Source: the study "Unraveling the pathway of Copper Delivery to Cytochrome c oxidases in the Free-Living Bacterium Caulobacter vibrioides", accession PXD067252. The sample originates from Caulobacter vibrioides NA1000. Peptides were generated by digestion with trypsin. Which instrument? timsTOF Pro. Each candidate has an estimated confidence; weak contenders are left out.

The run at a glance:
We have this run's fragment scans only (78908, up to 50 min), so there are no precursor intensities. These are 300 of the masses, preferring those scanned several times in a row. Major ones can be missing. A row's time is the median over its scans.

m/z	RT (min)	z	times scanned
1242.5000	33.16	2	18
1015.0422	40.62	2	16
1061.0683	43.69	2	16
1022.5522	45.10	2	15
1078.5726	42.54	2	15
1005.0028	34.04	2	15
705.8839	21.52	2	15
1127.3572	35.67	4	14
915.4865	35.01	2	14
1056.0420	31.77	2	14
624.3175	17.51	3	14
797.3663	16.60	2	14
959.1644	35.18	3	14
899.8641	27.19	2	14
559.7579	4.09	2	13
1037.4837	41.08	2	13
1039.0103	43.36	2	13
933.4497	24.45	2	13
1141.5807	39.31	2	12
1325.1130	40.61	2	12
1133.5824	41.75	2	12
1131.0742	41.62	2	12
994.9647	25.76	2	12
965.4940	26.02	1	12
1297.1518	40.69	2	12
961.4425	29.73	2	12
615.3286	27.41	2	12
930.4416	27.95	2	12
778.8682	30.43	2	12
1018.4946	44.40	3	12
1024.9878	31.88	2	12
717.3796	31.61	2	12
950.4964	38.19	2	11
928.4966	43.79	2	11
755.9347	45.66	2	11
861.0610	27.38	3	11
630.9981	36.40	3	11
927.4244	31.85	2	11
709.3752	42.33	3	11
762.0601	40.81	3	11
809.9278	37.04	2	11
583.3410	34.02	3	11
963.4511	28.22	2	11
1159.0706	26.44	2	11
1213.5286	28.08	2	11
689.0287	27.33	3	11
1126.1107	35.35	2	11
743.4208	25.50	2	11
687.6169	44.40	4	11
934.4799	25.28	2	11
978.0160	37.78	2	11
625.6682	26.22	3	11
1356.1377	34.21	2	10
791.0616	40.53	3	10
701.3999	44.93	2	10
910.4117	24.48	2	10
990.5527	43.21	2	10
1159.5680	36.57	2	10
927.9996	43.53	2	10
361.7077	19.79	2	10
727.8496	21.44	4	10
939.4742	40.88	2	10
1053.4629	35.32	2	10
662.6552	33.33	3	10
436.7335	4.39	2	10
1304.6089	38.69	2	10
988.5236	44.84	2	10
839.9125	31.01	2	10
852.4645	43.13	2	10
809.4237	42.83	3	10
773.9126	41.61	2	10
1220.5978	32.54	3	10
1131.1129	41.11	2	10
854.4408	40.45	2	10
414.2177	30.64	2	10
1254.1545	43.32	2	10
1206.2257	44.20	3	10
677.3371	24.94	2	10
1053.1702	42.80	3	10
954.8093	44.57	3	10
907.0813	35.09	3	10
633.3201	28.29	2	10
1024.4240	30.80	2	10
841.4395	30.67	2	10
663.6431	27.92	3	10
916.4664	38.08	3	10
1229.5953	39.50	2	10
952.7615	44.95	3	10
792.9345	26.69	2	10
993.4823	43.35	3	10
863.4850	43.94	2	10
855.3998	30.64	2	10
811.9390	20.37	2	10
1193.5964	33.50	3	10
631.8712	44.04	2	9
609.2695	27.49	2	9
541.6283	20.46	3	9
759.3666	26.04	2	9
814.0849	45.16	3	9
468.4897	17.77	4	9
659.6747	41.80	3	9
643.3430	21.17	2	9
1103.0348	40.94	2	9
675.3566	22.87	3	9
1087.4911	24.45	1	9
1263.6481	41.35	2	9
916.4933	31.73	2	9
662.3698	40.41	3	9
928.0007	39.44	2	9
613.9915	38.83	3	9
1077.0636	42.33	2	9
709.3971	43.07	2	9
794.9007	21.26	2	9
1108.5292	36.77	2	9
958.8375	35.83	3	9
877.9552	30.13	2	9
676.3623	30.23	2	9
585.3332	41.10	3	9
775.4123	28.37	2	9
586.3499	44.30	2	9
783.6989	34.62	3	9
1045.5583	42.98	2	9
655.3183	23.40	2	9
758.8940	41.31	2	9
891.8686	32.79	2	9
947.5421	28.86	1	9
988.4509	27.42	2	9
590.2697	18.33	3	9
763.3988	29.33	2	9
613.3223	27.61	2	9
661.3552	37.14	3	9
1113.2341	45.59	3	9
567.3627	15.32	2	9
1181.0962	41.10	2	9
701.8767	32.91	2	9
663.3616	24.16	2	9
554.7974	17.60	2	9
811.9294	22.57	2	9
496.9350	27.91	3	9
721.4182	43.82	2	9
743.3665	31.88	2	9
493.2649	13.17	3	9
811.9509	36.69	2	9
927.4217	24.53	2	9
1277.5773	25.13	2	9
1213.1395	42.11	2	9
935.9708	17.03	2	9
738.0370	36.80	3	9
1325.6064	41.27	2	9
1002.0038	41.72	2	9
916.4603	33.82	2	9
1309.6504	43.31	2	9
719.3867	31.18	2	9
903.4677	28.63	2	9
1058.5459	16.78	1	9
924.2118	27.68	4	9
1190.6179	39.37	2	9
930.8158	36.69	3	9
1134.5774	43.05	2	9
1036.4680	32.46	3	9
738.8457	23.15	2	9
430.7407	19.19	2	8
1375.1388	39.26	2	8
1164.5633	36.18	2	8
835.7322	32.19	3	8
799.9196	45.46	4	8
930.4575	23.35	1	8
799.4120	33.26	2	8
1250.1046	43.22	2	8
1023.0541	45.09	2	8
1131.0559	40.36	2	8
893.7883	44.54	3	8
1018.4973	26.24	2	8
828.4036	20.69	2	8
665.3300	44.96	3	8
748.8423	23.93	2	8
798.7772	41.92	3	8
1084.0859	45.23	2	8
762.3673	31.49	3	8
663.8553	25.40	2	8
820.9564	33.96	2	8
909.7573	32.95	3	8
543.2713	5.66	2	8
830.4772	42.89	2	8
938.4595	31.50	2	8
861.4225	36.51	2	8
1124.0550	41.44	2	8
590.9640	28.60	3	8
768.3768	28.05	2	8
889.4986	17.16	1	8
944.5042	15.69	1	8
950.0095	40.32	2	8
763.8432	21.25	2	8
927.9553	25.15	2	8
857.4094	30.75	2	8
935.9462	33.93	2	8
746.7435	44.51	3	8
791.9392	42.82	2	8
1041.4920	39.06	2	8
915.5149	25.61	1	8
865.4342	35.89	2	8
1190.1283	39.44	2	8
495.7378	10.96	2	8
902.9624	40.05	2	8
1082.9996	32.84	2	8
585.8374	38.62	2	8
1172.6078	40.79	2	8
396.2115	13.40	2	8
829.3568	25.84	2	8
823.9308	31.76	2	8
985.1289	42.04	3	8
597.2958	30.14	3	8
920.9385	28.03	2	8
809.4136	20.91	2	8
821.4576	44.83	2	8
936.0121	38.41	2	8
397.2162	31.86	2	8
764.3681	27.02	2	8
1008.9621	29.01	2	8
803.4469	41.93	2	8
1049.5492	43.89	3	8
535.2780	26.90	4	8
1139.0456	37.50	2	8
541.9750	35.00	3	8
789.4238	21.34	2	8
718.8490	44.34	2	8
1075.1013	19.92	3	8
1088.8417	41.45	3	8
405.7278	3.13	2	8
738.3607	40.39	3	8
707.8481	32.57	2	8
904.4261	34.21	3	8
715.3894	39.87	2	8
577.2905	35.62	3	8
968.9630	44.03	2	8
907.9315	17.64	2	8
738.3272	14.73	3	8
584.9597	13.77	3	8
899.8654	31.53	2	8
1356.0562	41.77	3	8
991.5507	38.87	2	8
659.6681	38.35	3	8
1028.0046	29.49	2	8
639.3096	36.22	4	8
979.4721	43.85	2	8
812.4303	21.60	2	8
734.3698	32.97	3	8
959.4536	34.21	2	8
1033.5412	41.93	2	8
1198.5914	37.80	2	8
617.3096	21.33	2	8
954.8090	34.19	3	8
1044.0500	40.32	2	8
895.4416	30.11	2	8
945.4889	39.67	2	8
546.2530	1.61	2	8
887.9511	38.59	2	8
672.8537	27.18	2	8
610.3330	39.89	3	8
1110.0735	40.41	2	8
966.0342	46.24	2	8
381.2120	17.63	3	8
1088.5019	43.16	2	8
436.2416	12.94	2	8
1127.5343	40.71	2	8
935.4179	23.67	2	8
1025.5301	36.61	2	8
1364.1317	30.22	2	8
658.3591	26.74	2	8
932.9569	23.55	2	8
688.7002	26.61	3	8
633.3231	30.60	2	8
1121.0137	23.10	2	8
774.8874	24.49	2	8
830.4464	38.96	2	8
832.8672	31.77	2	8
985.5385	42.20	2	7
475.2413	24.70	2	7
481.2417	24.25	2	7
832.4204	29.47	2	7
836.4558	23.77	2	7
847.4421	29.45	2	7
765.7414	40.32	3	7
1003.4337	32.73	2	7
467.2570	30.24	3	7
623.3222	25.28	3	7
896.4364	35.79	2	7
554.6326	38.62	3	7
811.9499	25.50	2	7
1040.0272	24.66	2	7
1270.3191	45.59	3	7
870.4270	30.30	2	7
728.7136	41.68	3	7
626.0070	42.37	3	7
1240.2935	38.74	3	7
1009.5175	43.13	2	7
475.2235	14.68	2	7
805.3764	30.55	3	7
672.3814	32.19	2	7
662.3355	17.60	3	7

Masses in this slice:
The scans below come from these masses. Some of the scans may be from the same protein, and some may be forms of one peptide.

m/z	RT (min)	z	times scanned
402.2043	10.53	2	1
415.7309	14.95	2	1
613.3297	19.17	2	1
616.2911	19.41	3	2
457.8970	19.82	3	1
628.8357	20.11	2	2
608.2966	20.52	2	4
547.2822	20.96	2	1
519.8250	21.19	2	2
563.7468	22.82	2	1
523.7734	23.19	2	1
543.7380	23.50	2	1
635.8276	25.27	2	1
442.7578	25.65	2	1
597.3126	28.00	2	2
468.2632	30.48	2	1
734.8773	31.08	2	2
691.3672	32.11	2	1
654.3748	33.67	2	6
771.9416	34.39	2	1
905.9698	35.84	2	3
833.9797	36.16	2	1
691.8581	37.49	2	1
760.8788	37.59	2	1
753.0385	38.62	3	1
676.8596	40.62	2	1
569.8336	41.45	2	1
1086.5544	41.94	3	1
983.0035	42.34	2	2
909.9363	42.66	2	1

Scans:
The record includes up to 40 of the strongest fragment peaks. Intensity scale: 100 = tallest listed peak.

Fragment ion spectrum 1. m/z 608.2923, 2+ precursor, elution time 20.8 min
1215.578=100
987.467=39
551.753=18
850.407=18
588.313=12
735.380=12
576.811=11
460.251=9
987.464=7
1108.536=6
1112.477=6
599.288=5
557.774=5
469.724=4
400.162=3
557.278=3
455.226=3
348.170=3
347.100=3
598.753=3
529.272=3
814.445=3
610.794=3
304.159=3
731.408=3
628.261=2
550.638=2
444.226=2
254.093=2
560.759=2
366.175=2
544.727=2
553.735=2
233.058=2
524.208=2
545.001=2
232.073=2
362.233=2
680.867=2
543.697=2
Fragment matches: y2 +ER 304.159, y4 +GV 460.251, y5 +Q 588.313, y6 +F 735.380, y7 +D 850.407, y8 +H 987.464, y9 2+ +D 551.753, b3 +IDH 366.175, b5 +DF 628.261, b3-H2O 348.170, parent-H2O 2+ 599.288, parent 1215.578, internal HDF 400.162
Best match: IDHDFQGVER
Est. probability: 99%
From: Single domain receiver protein CleB (cleB, A0A0H3C7W7)

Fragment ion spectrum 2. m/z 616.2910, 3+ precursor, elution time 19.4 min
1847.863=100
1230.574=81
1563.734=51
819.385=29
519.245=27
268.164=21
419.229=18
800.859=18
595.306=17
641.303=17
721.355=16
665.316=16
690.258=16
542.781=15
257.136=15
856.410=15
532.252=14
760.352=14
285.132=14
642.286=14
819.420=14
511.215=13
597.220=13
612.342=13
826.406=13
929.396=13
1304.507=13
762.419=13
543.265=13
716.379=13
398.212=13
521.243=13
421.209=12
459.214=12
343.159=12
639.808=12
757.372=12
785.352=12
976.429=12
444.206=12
Fragment matches: y8 819.385, b2 +HF 285.132, b3 +L 398.212, b8 785.352, b11 2+ +DKG 543.265, b13-H2O 2+ 641.303, a2 257.136
Best match: HFLGDGGTDKGVDQGDTK
Est. probability: 90%
From: Glucan 1,4-beta-glucosidase (CCNA_00839, A0A0H3C7X7)

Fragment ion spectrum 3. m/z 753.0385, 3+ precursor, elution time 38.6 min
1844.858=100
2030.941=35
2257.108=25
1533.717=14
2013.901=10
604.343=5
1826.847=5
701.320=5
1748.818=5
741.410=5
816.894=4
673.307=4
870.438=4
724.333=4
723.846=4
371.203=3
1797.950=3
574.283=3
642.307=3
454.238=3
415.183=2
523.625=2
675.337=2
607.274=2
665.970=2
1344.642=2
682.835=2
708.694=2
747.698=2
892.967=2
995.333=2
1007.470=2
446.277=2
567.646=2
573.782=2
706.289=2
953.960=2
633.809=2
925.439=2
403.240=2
Fragment matches: y6 604.343, y7 +H 741.410, y7 2+ 371.203, y8 +E 870.438, y10 2+ +EF 573.782, y11 2+ +H 642.307, y12 2+ +Y 723.846, y13 +S 1533.717, y14 2+ +V 816.894, y16 +PD 1844.858, y17 +W 2030.941, y11-NH3 2+ 633.809, y16-H2O 1826.847, y17-NH3 2013.901, y17-NH3 2+ 1007.470, parent 2257.108
Best match: LLWPDVSYHEFEHGGTTLR
Est. probability: 99%
From: Cytosolic protein (CCNA_01219, A0A0H3C6T2)

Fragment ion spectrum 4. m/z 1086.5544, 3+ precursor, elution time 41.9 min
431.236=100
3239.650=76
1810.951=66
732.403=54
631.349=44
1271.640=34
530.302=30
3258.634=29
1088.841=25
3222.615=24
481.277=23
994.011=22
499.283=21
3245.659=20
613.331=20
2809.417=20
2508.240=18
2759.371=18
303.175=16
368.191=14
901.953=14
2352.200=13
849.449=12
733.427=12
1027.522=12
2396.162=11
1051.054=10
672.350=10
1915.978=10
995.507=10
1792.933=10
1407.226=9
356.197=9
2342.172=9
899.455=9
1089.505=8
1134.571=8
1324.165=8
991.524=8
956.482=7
Fragment matches: y2 +QR 303.175, y3 +Q 431.236, y4 +V 530.302, y5 +T 631.349, y6 +T 732.403, y16 2+ 901.953, y17 +L 1915.978, y18 2+ +A 994.011, y26 2759.371, b5 499.283, b6 +N 613.331, b9 +TNA 899.455, b10 +G 956.482, b11 +A 1027.522, b13 +MI 1271.640, b18 1810.951, y22-NH3 2342.172, b4-H2O 368.191, b5-H2O 481.277, b18-H2O 1792.933, b24-NH3 2396.162, b25-H2O 2508.240, b28-H2O 2809.417
Best match: ALNSINTNAGAMIALQNLNGTNSELTTVQQR
Est. probability: 90%
From: Flagellin FljK (fljK, P18913)

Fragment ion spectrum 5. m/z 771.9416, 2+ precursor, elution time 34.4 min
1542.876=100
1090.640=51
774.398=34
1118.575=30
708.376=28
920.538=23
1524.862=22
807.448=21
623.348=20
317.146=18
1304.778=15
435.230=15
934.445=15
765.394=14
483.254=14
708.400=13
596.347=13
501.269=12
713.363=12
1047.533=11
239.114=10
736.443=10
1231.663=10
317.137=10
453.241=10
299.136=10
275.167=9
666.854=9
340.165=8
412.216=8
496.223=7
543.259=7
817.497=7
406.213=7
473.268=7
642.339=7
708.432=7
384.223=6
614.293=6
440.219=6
Fragment matches: y6 708.376, y7 +V 807.448, y8 +I 920.538, y10 +GL 1090.640, y12 +TI 1304.778, b2 +TH 239.114, b3 +T 340.165, b4 +I 453.241, b6 +GL 623.348, b7 +I 736.443, b4-H2O 435.230, b8-H2O 817.497, parent 1542.876
Best match: THTIGLIVPLGHER
Est. probability: 90%
From: LacI-family transcriptional regulator SucR (CCNA_01195, A0A0H3C7J3)

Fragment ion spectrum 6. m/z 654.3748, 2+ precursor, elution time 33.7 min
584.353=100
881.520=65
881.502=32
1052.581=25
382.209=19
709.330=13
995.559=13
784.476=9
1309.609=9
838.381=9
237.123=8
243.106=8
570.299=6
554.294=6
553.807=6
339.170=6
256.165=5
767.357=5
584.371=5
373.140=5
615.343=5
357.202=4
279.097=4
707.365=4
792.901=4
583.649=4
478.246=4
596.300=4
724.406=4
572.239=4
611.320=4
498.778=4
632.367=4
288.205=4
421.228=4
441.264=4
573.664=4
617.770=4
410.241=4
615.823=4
Fragment matches: y2 +LR 288.205, y5 +PQA 584.353, y7 +SI 784.476, y8 +P 881.520, y8 2+ 441.264, y9 +N 995.559, y10 +G 1052.581, b3 +ALA 256.165, b7 611.320, b8 +I 724.406, y11-NH3 2+ 553.807, b8-NH3 707.365, internal IPQA 410.241
Best match: ALAGNPSIPQALR
Est. probability: 99%
From: LacI-family transcriptional regulator SucR (CCNA_01195, A0A0H3C7J3)

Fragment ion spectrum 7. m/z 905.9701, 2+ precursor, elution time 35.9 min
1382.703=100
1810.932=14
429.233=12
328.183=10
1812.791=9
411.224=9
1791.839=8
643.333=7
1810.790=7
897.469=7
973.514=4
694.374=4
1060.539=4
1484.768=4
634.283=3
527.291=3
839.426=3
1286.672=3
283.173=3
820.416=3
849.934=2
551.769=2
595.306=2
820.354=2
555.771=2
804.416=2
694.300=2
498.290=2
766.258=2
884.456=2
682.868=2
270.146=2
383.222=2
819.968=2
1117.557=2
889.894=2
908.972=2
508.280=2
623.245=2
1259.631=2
Fragment matches: y9 973.514, y10 +S 1060.539, y11 +G 1117.557, y13 2+ +PA 643.333, y14 +P 1382.703, b3 +LDV 328.183, b4 +T 429.233, b7 +PPA 694.374, b4-H2O 411.224, b5-H2O 508.280, b9-H2O 820.416, parent 1810.932
Best match: LDVTPPAGSPTGQWASVK
Est. probability: 90%
From: Glucan 1,4-beta-glucosidase (CCNA_00839, A0A0H3C7X7)

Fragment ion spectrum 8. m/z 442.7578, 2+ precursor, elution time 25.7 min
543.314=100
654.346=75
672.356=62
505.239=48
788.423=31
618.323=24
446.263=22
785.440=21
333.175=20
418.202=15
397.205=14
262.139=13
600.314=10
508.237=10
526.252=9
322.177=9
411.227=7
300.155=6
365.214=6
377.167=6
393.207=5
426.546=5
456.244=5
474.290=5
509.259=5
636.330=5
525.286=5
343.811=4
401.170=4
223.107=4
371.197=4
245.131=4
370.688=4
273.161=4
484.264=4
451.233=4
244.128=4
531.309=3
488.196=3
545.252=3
Fragment matches: y2 +DK 262.139, y3 +A 333.175, y4 +L 446.263, y5 +P 543.314, y6 +E 672.356, y7 +I 785.440, y2-H2O 244.128, y6-H2O 654.346, internal LAD 300.155, internal PLAD 397.205, internal EPLA 411.227
Best match: VIEPLADK
Est. probability: 99%
From: Electron transfer flavoprotein subunit alpha (CCNA_00763, A0A0H3C7R1)

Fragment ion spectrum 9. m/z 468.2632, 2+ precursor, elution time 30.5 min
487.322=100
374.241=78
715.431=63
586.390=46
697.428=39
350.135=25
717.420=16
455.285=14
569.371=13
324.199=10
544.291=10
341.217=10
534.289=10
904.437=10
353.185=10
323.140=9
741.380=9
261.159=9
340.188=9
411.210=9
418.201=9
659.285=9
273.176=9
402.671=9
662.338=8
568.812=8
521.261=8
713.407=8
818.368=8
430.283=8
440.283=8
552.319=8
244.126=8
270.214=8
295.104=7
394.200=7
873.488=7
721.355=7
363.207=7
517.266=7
Fragment matches: y2 +NK 261.159, y3 +L 374.241, y4 +L 487.322, y5 +V 586.390, y6 +E 715.431, b3 +GYE 350.135, y2-NH3 244.126, y5-NH3 569.371, y6-H2O 697.428, internal LLN 341.217, internal VLLN 440.283, internal EVLL 455.285
Best match: GYEVLLNK
Est. probability: 99%
From: LacI-family transcriptional regulator SucR (CCNA_01195, A0A0H3C7J3)

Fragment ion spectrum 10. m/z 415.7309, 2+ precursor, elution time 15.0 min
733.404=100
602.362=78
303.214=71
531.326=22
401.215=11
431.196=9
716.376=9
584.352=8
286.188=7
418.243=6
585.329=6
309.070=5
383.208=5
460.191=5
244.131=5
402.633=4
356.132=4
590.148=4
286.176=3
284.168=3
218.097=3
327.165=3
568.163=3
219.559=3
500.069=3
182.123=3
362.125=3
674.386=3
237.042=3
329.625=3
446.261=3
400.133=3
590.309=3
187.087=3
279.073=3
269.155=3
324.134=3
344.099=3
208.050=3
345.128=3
Fragment matches: nothing assigned
Best match: unknown

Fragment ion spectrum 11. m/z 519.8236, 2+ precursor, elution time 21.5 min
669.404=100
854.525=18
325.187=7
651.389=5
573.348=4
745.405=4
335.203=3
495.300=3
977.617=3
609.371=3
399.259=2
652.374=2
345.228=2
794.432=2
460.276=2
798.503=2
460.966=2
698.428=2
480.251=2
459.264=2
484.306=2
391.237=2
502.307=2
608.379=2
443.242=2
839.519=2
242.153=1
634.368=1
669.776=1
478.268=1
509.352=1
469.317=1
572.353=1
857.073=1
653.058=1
Fragment matches: y3 +VAR 345.228, y4 +N 459.264, y5 +L 572.353, y6 +P 669.404, y6 2+ 335.203, y7 2+ +K 399.259, y8 +G 854.525, y9 2+ +L 484.306, b3 +ALG 242.153, y6-NH3 652.374, internal PLN 325.187
Best match: ALGKPLNVAR
Est. probability: 99%
From: Cytosolic protein (CCNA_01219, A0A0H3C6T2)

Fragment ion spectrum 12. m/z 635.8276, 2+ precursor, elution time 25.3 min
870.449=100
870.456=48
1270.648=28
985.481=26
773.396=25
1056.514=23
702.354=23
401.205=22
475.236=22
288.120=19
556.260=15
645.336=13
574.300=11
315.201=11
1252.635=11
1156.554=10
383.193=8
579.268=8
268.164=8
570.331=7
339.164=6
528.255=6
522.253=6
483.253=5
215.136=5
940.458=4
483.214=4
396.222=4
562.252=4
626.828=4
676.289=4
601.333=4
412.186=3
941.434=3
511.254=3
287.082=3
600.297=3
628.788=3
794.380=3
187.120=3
Fragment matches: y3 +PAK 315.201, y4 +C[+57.0215] 475.236, y5 +V 574.300, y6 +A 645.336, y7 +G 702.354, y8 +A 773.396, y9 +P 870.449, y10 +D 985.481, y11 +A 1056.514, b2 +LT 215.136, b4 +AD 401.205, b3-H2O 268.164, b4-H2O 383.193, parent-H2O 2+ 626.828, parent 1270.648, internal TAD 288.120, internal PAGAV 396.222
Best match: LTADPAGAVC[+57.0215]PAK
Est. probability: 99%
From: Glucan 1,4-beta-glucosidase (CCNA_00839, A0A0H3C7X7)

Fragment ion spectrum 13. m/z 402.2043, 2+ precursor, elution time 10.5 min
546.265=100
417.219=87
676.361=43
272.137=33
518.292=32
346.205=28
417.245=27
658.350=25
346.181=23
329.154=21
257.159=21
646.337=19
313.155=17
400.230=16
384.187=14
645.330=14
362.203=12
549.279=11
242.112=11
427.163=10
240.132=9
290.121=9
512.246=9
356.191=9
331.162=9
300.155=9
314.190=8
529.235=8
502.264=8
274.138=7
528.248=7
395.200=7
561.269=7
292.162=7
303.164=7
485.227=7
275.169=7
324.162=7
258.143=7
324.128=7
Fragment matches: y4 346.181, y5 +A 417.219, y6 +E 546.265, y7 +V 645.330, b3 +SAV 258.143, y3-NH3 272.137, y4-NH3 329.154, y6-H2O 528.248, y6-NH3 529.235, b3-H2O 240.132, internal AVE 300.155
Best match: SAVEAGGGR
Est. probability: 99%
From: Glucan 1,4-beta-glucosidase (CCNA_00839, A0A0H3C7X7)

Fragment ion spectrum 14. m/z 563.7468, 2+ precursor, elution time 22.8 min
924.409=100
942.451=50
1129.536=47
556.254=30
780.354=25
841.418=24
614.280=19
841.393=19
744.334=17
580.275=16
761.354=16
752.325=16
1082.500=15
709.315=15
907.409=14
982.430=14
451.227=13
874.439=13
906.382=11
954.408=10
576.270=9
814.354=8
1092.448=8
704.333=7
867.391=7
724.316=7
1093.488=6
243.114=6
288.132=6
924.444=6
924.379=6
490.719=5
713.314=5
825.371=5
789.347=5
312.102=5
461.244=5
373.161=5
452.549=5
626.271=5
Fragment matches: y3 +FQ[+0.9840]R 451.227, y4 +E 580.275, y5 +E 709.315, y6 +A 780.354, y7 +S 867.391, y8 +G 924.409
Best match: AMGSAEEFQ[+0.9840]R
Est. probability: 95%
From: Electron transfer flavoprotein subunit alpha (CCNA_00763, A0A0H3C7R1)

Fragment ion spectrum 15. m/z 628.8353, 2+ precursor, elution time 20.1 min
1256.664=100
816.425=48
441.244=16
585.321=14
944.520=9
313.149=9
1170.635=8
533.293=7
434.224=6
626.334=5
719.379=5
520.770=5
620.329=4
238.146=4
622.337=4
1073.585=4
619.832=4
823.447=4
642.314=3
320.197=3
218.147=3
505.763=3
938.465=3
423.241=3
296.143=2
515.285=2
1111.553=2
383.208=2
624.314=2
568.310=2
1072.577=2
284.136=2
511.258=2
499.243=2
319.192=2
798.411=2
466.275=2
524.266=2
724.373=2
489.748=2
Fragment matches: y2 +AK 218.147, y3 +T 319.192, y4 +D 434.224, y5 +V 533.293, y6 +W 719.379, y7 +P 816.425, y8 +K 944.520, y9 +Q 1072.577, y10 2+ +P 585.321, b3 +SPQ 313.149, b4 +K 441.244, b6 +PW 724.373, b7 +V 823.447, b8 +D 938.465, y5-H2O 515.285, y7-H2O 798.411, b4-H2O 423.241, b9-H2O 2+ 511.258, parent-H2O 2+ 619.832, parent-NH3 2+ 620.329, parent 1256.664, internal PWV 383.208
Best match: SPQKPWVDTAK
Est. probability: 99%
From: Glucan 1,4-beta-glucosidase (CCNA_00839, A0A0H3C7X7)

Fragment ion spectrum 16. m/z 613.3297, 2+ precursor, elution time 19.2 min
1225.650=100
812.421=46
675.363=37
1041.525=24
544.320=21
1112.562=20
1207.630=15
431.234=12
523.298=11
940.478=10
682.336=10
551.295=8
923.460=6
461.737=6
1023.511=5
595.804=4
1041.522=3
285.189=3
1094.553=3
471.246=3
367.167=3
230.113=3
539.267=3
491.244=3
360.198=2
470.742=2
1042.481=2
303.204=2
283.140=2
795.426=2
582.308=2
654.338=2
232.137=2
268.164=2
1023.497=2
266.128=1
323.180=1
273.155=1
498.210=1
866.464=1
Fragment matches: y2 +GR 232.137, y3 +Q 360.198, y4 +A 431.234, y5 +I 544.320, y6 +M 675.363, y7 +H 812.421, y8 +Q 940.478, y8 2+ 470.742, y9 +T 1041.525, y10 +A 1112.562, b5 551.295, b6 +M 682.336, b7 +I 795.426, b8 +A 866.464, y8-NH3 923.460, y9-H2O 1023.511, y10-H2O 1094.553, b3-H2O 268.164, a5 523.298, a6 654.338, parent 1225.650, internal TQ 230.113, internal TQHM 498.210
Best match: LATQHMIAQGR
Est. probability: 99%
From: LacI-family transcriptional regulator SucR (CCNA_01195, A0A0H3C7J3)

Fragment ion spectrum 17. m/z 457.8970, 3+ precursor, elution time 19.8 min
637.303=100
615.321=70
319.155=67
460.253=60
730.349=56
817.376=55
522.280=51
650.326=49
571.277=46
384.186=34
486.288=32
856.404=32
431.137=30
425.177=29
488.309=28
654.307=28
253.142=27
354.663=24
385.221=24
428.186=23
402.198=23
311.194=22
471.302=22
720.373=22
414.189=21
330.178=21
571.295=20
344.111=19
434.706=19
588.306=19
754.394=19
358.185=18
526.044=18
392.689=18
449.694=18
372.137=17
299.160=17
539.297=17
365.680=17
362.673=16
Compared with scan 1, this peptide measures about 156.10 Da heavier. The peaks in common include scan 1's y4 and y5. Moved by the same mass: that scan's b3 to 522.280 (b4 here).
Fragment matches: y4 460.253, y5 +Q 588.306, b3 +RID 385.221, b4 +H 522.280, b5 +D 637.303, b5 2+ 319.155, b6 2+ +F 392.689, y5-NH3 571.277
Best match: RIDHDFQGVER
Est. probability: 99%
From: Single domain receiver protein CleB (cleB, A0A0H3C7W7)

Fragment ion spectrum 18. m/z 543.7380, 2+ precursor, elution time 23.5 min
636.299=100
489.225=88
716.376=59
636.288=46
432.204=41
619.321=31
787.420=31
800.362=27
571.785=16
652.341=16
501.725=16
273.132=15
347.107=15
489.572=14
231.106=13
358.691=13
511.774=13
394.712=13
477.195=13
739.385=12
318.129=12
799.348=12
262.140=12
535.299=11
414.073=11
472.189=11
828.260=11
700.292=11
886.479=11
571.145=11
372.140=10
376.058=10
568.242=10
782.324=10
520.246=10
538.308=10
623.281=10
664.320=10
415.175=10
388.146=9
Fragment matches: y3 +PC[+57.0215]R 432.204, y4 +G 489.225, y5 +F 636.288, y6 +Y 799.348, y2-NH3 318.129, y3-NH3 415.175, y4-NH3 472.189, y6-NH3 782.324
Best match: ASEYFGPC[+57.0215]R
Est. probability: 99%
From: Single domain receiver protein CleB (cleB, A0A0H3C7W7)

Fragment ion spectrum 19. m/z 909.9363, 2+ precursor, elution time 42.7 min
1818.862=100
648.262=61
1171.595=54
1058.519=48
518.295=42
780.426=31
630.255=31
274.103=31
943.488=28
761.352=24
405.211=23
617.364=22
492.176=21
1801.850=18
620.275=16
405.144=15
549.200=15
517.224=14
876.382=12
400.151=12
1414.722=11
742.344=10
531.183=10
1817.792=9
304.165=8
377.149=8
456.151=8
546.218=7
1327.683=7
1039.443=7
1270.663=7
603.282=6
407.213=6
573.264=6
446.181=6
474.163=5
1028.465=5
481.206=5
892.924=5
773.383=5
Fragment matches: y2 +ER 304.165, y3 +T 405.211, y4 +L 518.295, y5 +V 617.364, y6 +Y 780.426, y7 +Y 943.488, y8 +D 1058.519, y9 +L 1171.595, y10 +V 1270.663, y11 +G 1327.683, y12 +S 1414.722, y13 2+ +M 773.383, b3 +TGD 274.103, b4 +M 405.144, b5 +S 492.176, b6 +G 549.200, b7 +V 648.262, b8 +L 761.352, b9 +D 876.382, b10 +Y 1039.443, b5-H2O 474.163, b6-H2O 531.183, b7-H2O 630.255, a4 377.149, a7 620.275, parent 1818.862
Best match: TGDMSGVLDYYVLTER
Est. probability: 99%
From: Cytosolic protein (CCNA_01219, A0A0H3C6T2)

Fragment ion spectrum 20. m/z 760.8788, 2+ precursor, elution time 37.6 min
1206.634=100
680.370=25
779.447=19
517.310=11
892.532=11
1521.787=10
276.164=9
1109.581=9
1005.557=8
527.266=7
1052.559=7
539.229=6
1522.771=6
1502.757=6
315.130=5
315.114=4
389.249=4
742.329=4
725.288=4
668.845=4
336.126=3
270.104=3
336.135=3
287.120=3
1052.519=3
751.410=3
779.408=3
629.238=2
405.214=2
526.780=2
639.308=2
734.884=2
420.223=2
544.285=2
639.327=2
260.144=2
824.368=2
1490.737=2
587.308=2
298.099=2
Fragment matches: y2 +TR 276.164, y3 +L 389.249, y4 +Q 517.310, y5 +Y 680.370, y6 +V 779.447, y7 +L 892.532, y8 +C[+57.0215] 1052.559, y8 2+ 526.780, y9 +G 1109.581, y10 +P 1206.634, b3 +ANE 315.130, b6 +PGC[+57.0215] 629.238, b7 +L 742.329, b3-NH3 298.099, b7-NH3 725.288, b8-NH3 824.368, internal PGC[+57.0215] 315.114, internal YQL 405.214, internal PGC[+57.0215]LV 527.266
Best match: ANEPGC[+57.0215]LVYQLTR
Est. probability: 99%
From: ABM family monooxygenase (CCNA_02216, A0A0H3CA45)

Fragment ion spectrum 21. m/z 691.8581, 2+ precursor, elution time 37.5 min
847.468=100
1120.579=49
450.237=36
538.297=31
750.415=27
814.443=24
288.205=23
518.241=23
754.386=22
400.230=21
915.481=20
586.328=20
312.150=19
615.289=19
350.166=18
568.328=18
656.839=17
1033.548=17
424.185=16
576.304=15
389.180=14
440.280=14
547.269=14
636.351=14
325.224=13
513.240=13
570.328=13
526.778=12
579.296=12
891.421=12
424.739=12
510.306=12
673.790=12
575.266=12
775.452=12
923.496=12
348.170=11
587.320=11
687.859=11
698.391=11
Fragment matches: y7 750.415, y8 +P 847.468, y9 +W 1033.548, y10 +S 1120.579, b4-H2O 518.241, b5-H2O 615.289, internal PGQALA 538.297
Best match: YVSWPGQALAYK
Est. probability: 90%
From: Conserved hypothetical cytosolic protein (CCNA_01109, A0A0H3C8N6)

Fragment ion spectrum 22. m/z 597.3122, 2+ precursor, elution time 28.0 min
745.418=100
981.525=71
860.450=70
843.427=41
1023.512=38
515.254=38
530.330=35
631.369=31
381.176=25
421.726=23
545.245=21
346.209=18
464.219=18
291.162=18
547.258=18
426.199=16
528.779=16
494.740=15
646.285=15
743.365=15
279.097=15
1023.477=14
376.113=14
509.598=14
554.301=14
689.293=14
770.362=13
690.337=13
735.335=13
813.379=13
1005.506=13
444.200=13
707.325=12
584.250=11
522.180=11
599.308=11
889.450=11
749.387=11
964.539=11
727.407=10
Fragment matches: y3 +QAK 346.209, y5 +LA 530.330, y7 +NT 745.418, y8 +D 860.450, y9 +Y 1023.512, y7-H2O 727.407, y8-NH3 843.427, y8-H2O 2+ 421.726, y9-H2O 1005.506, b6-H2O 646.285, internal YD 279.097
Best match: GLYDNTLAQAK
Est. probability: 99%
From: Glucan 1,4-beta-glucosidase (CCNA_00839, A0A0H3C7X7)

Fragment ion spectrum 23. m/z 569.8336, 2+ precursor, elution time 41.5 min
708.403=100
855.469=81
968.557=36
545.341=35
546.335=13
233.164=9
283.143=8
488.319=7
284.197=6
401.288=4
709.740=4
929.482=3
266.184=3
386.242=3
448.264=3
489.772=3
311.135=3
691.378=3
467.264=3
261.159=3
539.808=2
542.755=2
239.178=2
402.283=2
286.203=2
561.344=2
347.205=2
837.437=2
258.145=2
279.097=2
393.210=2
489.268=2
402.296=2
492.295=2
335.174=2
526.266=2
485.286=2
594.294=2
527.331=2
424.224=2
Fragment matches: y3 +ILR 401.288, y4 +S 488.319, y5 +G 545.341, y6 +Y 708.403, y7 +F 855.469, y8 +L 968.557, b3 +AVL 284.197, y5-H2O 527.331, y6-NH3 691.378, b3-H2O 266.184, internal LF-CO 233.164, internal GSI 258.145, internal LF 261.159, internal LFY 424.224
Best match: AVLFYGSILR
Est. probability: 99%
From: Cytosolic protein (CCNA_01219, A0A0H3C6T2)

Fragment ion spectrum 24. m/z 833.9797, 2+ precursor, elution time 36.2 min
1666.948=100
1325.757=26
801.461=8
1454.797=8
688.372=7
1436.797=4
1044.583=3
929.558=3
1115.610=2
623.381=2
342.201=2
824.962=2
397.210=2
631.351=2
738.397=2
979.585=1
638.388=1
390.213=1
Against scan 8, the neutral mass is about 782.44 Da heavier. Moved by the same mass: scan 8's y2 to 1044.583 (y11 here), y3 to 1115.610 (y12 here), y5 to 1325.757 (y14 here), y6 to 1454.797 (y15 here).
Fragment matches: y4 390.213, y7 +AAV 631.351, y8 +G 688.372, y9 +L 801.461, y10 +K 929.558, y11 +D 1044.583, y12 +A 1115.610, y14 +PL 1325.757, y15 +E 1454.797, b3 +VIE 342.201, b6 +PLA 623.381, b7 +D 738.397, b9 +KL 979.585, y15-H2O 1436.797, parent-H2O 2+ 824.962, parent 1666.948, internal PLAD 397.210, internal PLADKL 638.388
Best match: VIEPLADKLGAAVGASR
Est. probability: 99%
From: Electron transfer flavoprotein subunit alpha (CCNA_00763, A0A0H3C7R1)

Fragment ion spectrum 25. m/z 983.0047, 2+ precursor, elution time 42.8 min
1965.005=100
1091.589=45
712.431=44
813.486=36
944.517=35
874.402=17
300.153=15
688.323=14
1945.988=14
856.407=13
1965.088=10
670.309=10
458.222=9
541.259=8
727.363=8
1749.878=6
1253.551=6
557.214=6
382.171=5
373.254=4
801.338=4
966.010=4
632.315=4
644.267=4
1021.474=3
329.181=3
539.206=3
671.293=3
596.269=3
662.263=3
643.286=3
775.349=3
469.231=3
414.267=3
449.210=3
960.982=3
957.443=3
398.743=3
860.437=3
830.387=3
Fragment matches: y3 +VVR 373.254, y6 +PEL 712.431, y7 +T 813.486, y8 +M 944.517, y9 +F 1091.589, b3 +IEG 300.153, b5 +AS 458.222, b7 +TE 688.323, b8 +S 775.349, b9 +V 874.402, b10 +F 1021.474, b12 +MT 1253.551, b6-H2O 541.259, b7-H2O 670.309, b9-H2O 856.407
Best match: IEGASTESVFMTPELVVR
Est. probability: 99%
From: LacI-family transcriptional regulator SucR (CCNA_01195, A0A0H3C7J3)

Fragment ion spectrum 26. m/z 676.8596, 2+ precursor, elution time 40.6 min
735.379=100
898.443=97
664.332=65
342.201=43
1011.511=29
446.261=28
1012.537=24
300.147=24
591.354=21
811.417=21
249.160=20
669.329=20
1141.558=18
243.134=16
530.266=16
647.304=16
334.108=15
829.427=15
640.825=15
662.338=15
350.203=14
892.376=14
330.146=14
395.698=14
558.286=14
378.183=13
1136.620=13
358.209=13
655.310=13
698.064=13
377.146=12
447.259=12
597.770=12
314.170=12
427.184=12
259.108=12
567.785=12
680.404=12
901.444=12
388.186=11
Fragment matches: y4 446.261, y6 +SM 664.332, y7 +A 735.379, y8 +Y 898.443, y9 +L 1011.511, b3 +VLE 342.201, y6-NH3 647.304, internal LE 243.134, internal SMD 334.108
Best match: VLELYASMDALK
Est. probability: 90%
From: ABM family monooxygenase (CCNA_02216, A0A0H3CA45)

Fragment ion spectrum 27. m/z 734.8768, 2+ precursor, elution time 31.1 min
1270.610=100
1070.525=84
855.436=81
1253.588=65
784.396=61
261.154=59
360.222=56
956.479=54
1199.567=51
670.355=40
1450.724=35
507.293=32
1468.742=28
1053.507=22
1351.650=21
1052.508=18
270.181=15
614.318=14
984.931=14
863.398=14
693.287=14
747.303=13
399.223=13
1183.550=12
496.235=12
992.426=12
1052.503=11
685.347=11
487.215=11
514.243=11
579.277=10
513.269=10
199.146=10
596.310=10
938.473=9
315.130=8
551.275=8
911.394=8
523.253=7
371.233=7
Fragment matches: y3 +GGK 261.154, y4 +V 360.222, y5 +F 507.293, y6 +Y 670.355, y7 +N 784.396, y8 +A 855.436, y9 +T 956.479, y10 +N 1070.525, y11 +E 1199.567, y12 +A 1270.610, b2 +VV 199.146, b3 +A 270.181, b4 +E 399.223, b5 +N 513.269, b6 +T 614.318, b7 +A 685.347, y9-H2O 938.473, y10-H2O 1052.508, y10-NH3 1053.507, y12-NH3 1253.588, y13-H2O 1351.650, b5-NH3 496.235, b6-H2O 596.310, parent 1468.742, internal AEN 315.130
Best match: VVAENTANYFVGGK
Est. probability: 99%
From: Glucan 1,4-beta-glucosidase (CCNA_00839, A0A0H3C7X7)

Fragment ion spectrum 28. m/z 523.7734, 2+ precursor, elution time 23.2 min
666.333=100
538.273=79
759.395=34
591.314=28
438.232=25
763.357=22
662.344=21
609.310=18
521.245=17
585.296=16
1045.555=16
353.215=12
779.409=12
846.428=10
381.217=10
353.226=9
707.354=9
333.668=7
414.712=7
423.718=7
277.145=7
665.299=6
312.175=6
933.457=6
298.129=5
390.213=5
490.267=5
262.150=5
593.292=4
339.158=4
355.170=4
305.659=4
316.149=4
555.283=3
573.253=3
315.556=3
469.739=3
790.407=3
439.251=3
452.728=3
Fragment matches: y2 +HR 312.175, y4 +PE 538.273, y5 +A 609.310, y6 +G 666.333, y6 2+ 333.668, y7 +I 779.409, y7 2+ 390.213, b4 381.217, b5 +G 438.232, y4-NH3 521.245
Best match: [-17.0265]-QGVIGAPEHR
Est. probability: 99%
From: Glucan 1,4-beta-glucosidase (CCNA_00839, A0A0H3C7X7)

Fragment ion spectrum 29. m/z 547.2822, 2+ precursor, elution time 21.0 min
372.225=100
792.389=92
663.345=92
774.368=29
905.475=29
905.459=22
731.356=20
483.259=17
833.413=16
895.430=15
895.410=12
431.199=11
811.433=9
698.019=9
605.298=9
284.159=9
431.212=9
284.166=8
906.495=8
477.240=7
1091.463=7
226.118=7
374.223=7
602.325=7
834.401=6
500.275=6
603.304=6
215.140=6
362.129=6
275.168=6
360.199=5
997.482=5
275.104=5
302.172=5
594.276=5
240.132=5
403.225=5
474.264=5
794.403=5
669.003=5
Fragment matches: y3 +GAK 275.168, y4 +P 372.225, y5 +Q 500.275, y6 +Y 663.345, y7 +E 792.389, y8 +L 905.475, b3 +STL 302.172, b4 +E 431.212, b5 +Y 594.276, y5-NH3 483.259, y7-H2O 774.368, b3-H2O 284.159, internal TL 215.140, internal QP 226.118
Best match: STLEYQPGAK
Est. probability: 99%
From: Glucan 1,4-beta-glucosidase (CCNA_00839, A0A0H3C7X7)
Probable second peptide in the scan: VYDLQTNSR (2+, m/z 548.28): y4 477.240, y5 605.298, y7 833.413, b7 834.401

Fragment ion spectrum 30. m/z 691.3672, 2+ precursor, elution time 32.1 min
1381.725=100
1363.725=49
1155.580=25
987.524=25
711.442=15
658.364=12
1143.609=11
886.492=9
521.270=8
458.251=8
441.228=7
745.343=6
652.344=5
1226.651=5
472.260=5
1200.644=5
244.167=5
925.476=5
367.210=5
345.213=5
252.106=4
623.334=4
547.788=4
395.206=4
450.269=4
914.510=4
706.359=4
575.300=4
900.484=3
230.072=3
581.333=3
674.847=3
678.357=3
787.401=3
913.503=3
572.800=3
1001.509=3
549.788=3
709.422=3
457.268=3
Fragment matches: y3 +PWR 458.251, y5 +VT 658.364, y6 +E 787.401, y7 +V 886.492, y8 +T 987.524, y10 +GV 1143.609, b4 395.206, y3-NH3 441.228, y11-H2O 1226.651, b7-H2O 706.359, a4 367.210, parent 1381.725
Best match: HTGVTVEVTPWR
Est. probability: 99%
From: Cytosolic protein (CCNA_01219, A0A0H3C6T2)

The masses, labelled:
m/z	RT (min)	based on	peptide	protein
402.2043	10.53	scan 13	SAVEAGGGR	Glucan 1,4-beta-glucosidase (A0A0H3C7X7)
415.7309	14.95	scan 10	unlabelled	-
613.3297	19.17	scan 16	LATQHMIAQGR	LacI-family transcriptional regulator SucR (A0A0H3C7J3)
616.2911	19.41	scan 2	HFLGDGGTDKGVDQGDTK	Glucan 1,4-beta-glucosidase (A0A0H3C7X7)
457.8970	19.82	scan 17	RIDHDFQGVER	cleB
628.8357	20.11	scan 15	SPQKPWVDTAK	Glucan 1,4-beta-glucosidase (A0A0H3C7X7)
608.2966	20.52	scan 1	IDHDFQGVER	cleB
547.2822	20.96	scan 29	STLEYQPGAK	Glucan 1,4-beta-glucosidase (A0A0H3C7X7)
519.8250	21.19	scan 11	ALGKPLNVAR	Cytosolic protein (A0A0H3C6T2)
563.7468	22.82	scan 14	AMGSAEEFQ[+0.9840]R	Electron transfer flavoprotein subunit alpha (A0A0H3C7R1)
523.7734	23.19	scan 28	[-17.0265]-QGVIGAPEHR	Glucan 1,4-beta-glucosidase (A0A0H3C7X7)
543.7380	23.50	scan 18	ASEYFGPC[+57.0215]R	cleB
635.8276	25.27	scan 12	LTADPAGAVC[+57.0215]PAK	Glucan 1,4-beta-glucosidase (A0A0H3C7X7)
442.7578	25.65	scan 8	VIEPLADK	Electron transfer flavoprotein subunit alpha (A0A0H3C7R1)
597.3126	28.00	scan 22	GLYDNTLAQAK	Glucan 1,4-beta-glucosidase (A0A0H3C7X7)
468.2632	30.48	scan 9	GYEVLLNK	LacI-family transcriptional regulator SucR (A0A0H3C7J3)
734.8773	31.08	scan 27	VVAENTANYFVGGK	Glucan 1,4-beta-glucosidase (A0A0H3C7X7)
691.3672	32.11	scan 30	HTGVTVEVTPWR	Cytosolic protein (A0A0H3C6T2)
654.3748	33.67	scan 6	ALAGNPSIPQALR	LacI-family transcriptional regulator SucR (A0A0H3C7J3)
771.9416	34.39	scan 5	THTIGLIVPLGHER	LacI-family transcriptional regulator SucR (A0A0H3C7J3)
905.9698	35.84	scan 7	LDVTPPAGSPTGQWASVK	Glucan 1,4-beta-glucosidase (A0A0H3C7X7)
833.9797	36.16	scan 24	VIEPLADKLGAAVGASR	Electron transfer flavoprotein subunit alpha (A0A0H3C7R1)
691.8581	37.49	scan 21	YVSWPGQALAYK	Conserved hypothetical cytosolic protein (A0A0H3C8N6)
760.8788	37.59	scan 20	ANEPGC[+57.0215]LVYQLTR	ABM family monooxygenase (A0A0H3CA45)
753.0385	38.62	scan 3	LLWPDVSYHEFEHGGTTLR	Cytosolic protein (A0A0H3C6T2)
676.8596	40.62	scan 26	VLELYASMDALK	ABM family monooxygenase (A0A0H3CA45)
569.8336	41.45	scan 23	AVLFYGSILR	Cytosolic protein (A0A0H3C6T2)
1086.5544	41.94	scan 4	ALNSINTNAGAMIALQNLNGTNSELTTVQQR	fljK
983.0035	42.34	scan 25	IEGASTESVFMTPELVVR	LacI-family transcriptional regulator SucR (A0A0H3C7J3)
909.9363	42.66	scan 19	TGDMSGVLDYYVLTER	Cytosolic protein (A0A0H3C6T2)

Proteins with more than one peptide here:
- Scans 1, 17 and 18: 3 peptides of Single domain receiver protein CleB (cleB, A0A0H3C7W7). These scans cover residues 138-146 and 149-159 of its 184 residues.
- Scans 2, 7, 12, 13, 15, 22, 27, 28 and 29: 9 peptides of Glucan 1,4-beta-glucosidase (CCNA_00839, A0A0H3C7X7). These scans cover residues 107-117, 251-268, 363-373, 409-418, 489-497, 531-540, 660-673, 758-775 and 812-824 of its 826 residues.
- Scans 3, 11, 19, 23 and 30: 5 peptides of Cytosolic protein (CCNA_01219, A0A0H3C6T2). These scans cover residues 36-61, 73-91, 228-237 and 259-270 of its 293 residues.
- Scans 5, 6, 9, 16 and 25: 5 peptides of LacI-family transcriptional regulator SucR (CCNA_01195, A0A0H3C7J3). These scans cover residues 32-44, 70-83, 107-114, 182-192 and 322-339 of its 341 residues.
- Scans 8, 14 and 24: 3 peptides of Electron transfer flavoprotein subunit alpha (CCNA_00763, A0A0H3C7R1). These scans cover residues 201-227 of its 313 residues.
- Scans 20 and 26: 2 peptides of ABM family monooxygenase (CCNA_02216, A0A0H3CA45). These scans cover residues 31-43 and 53-64 of its 96 residues.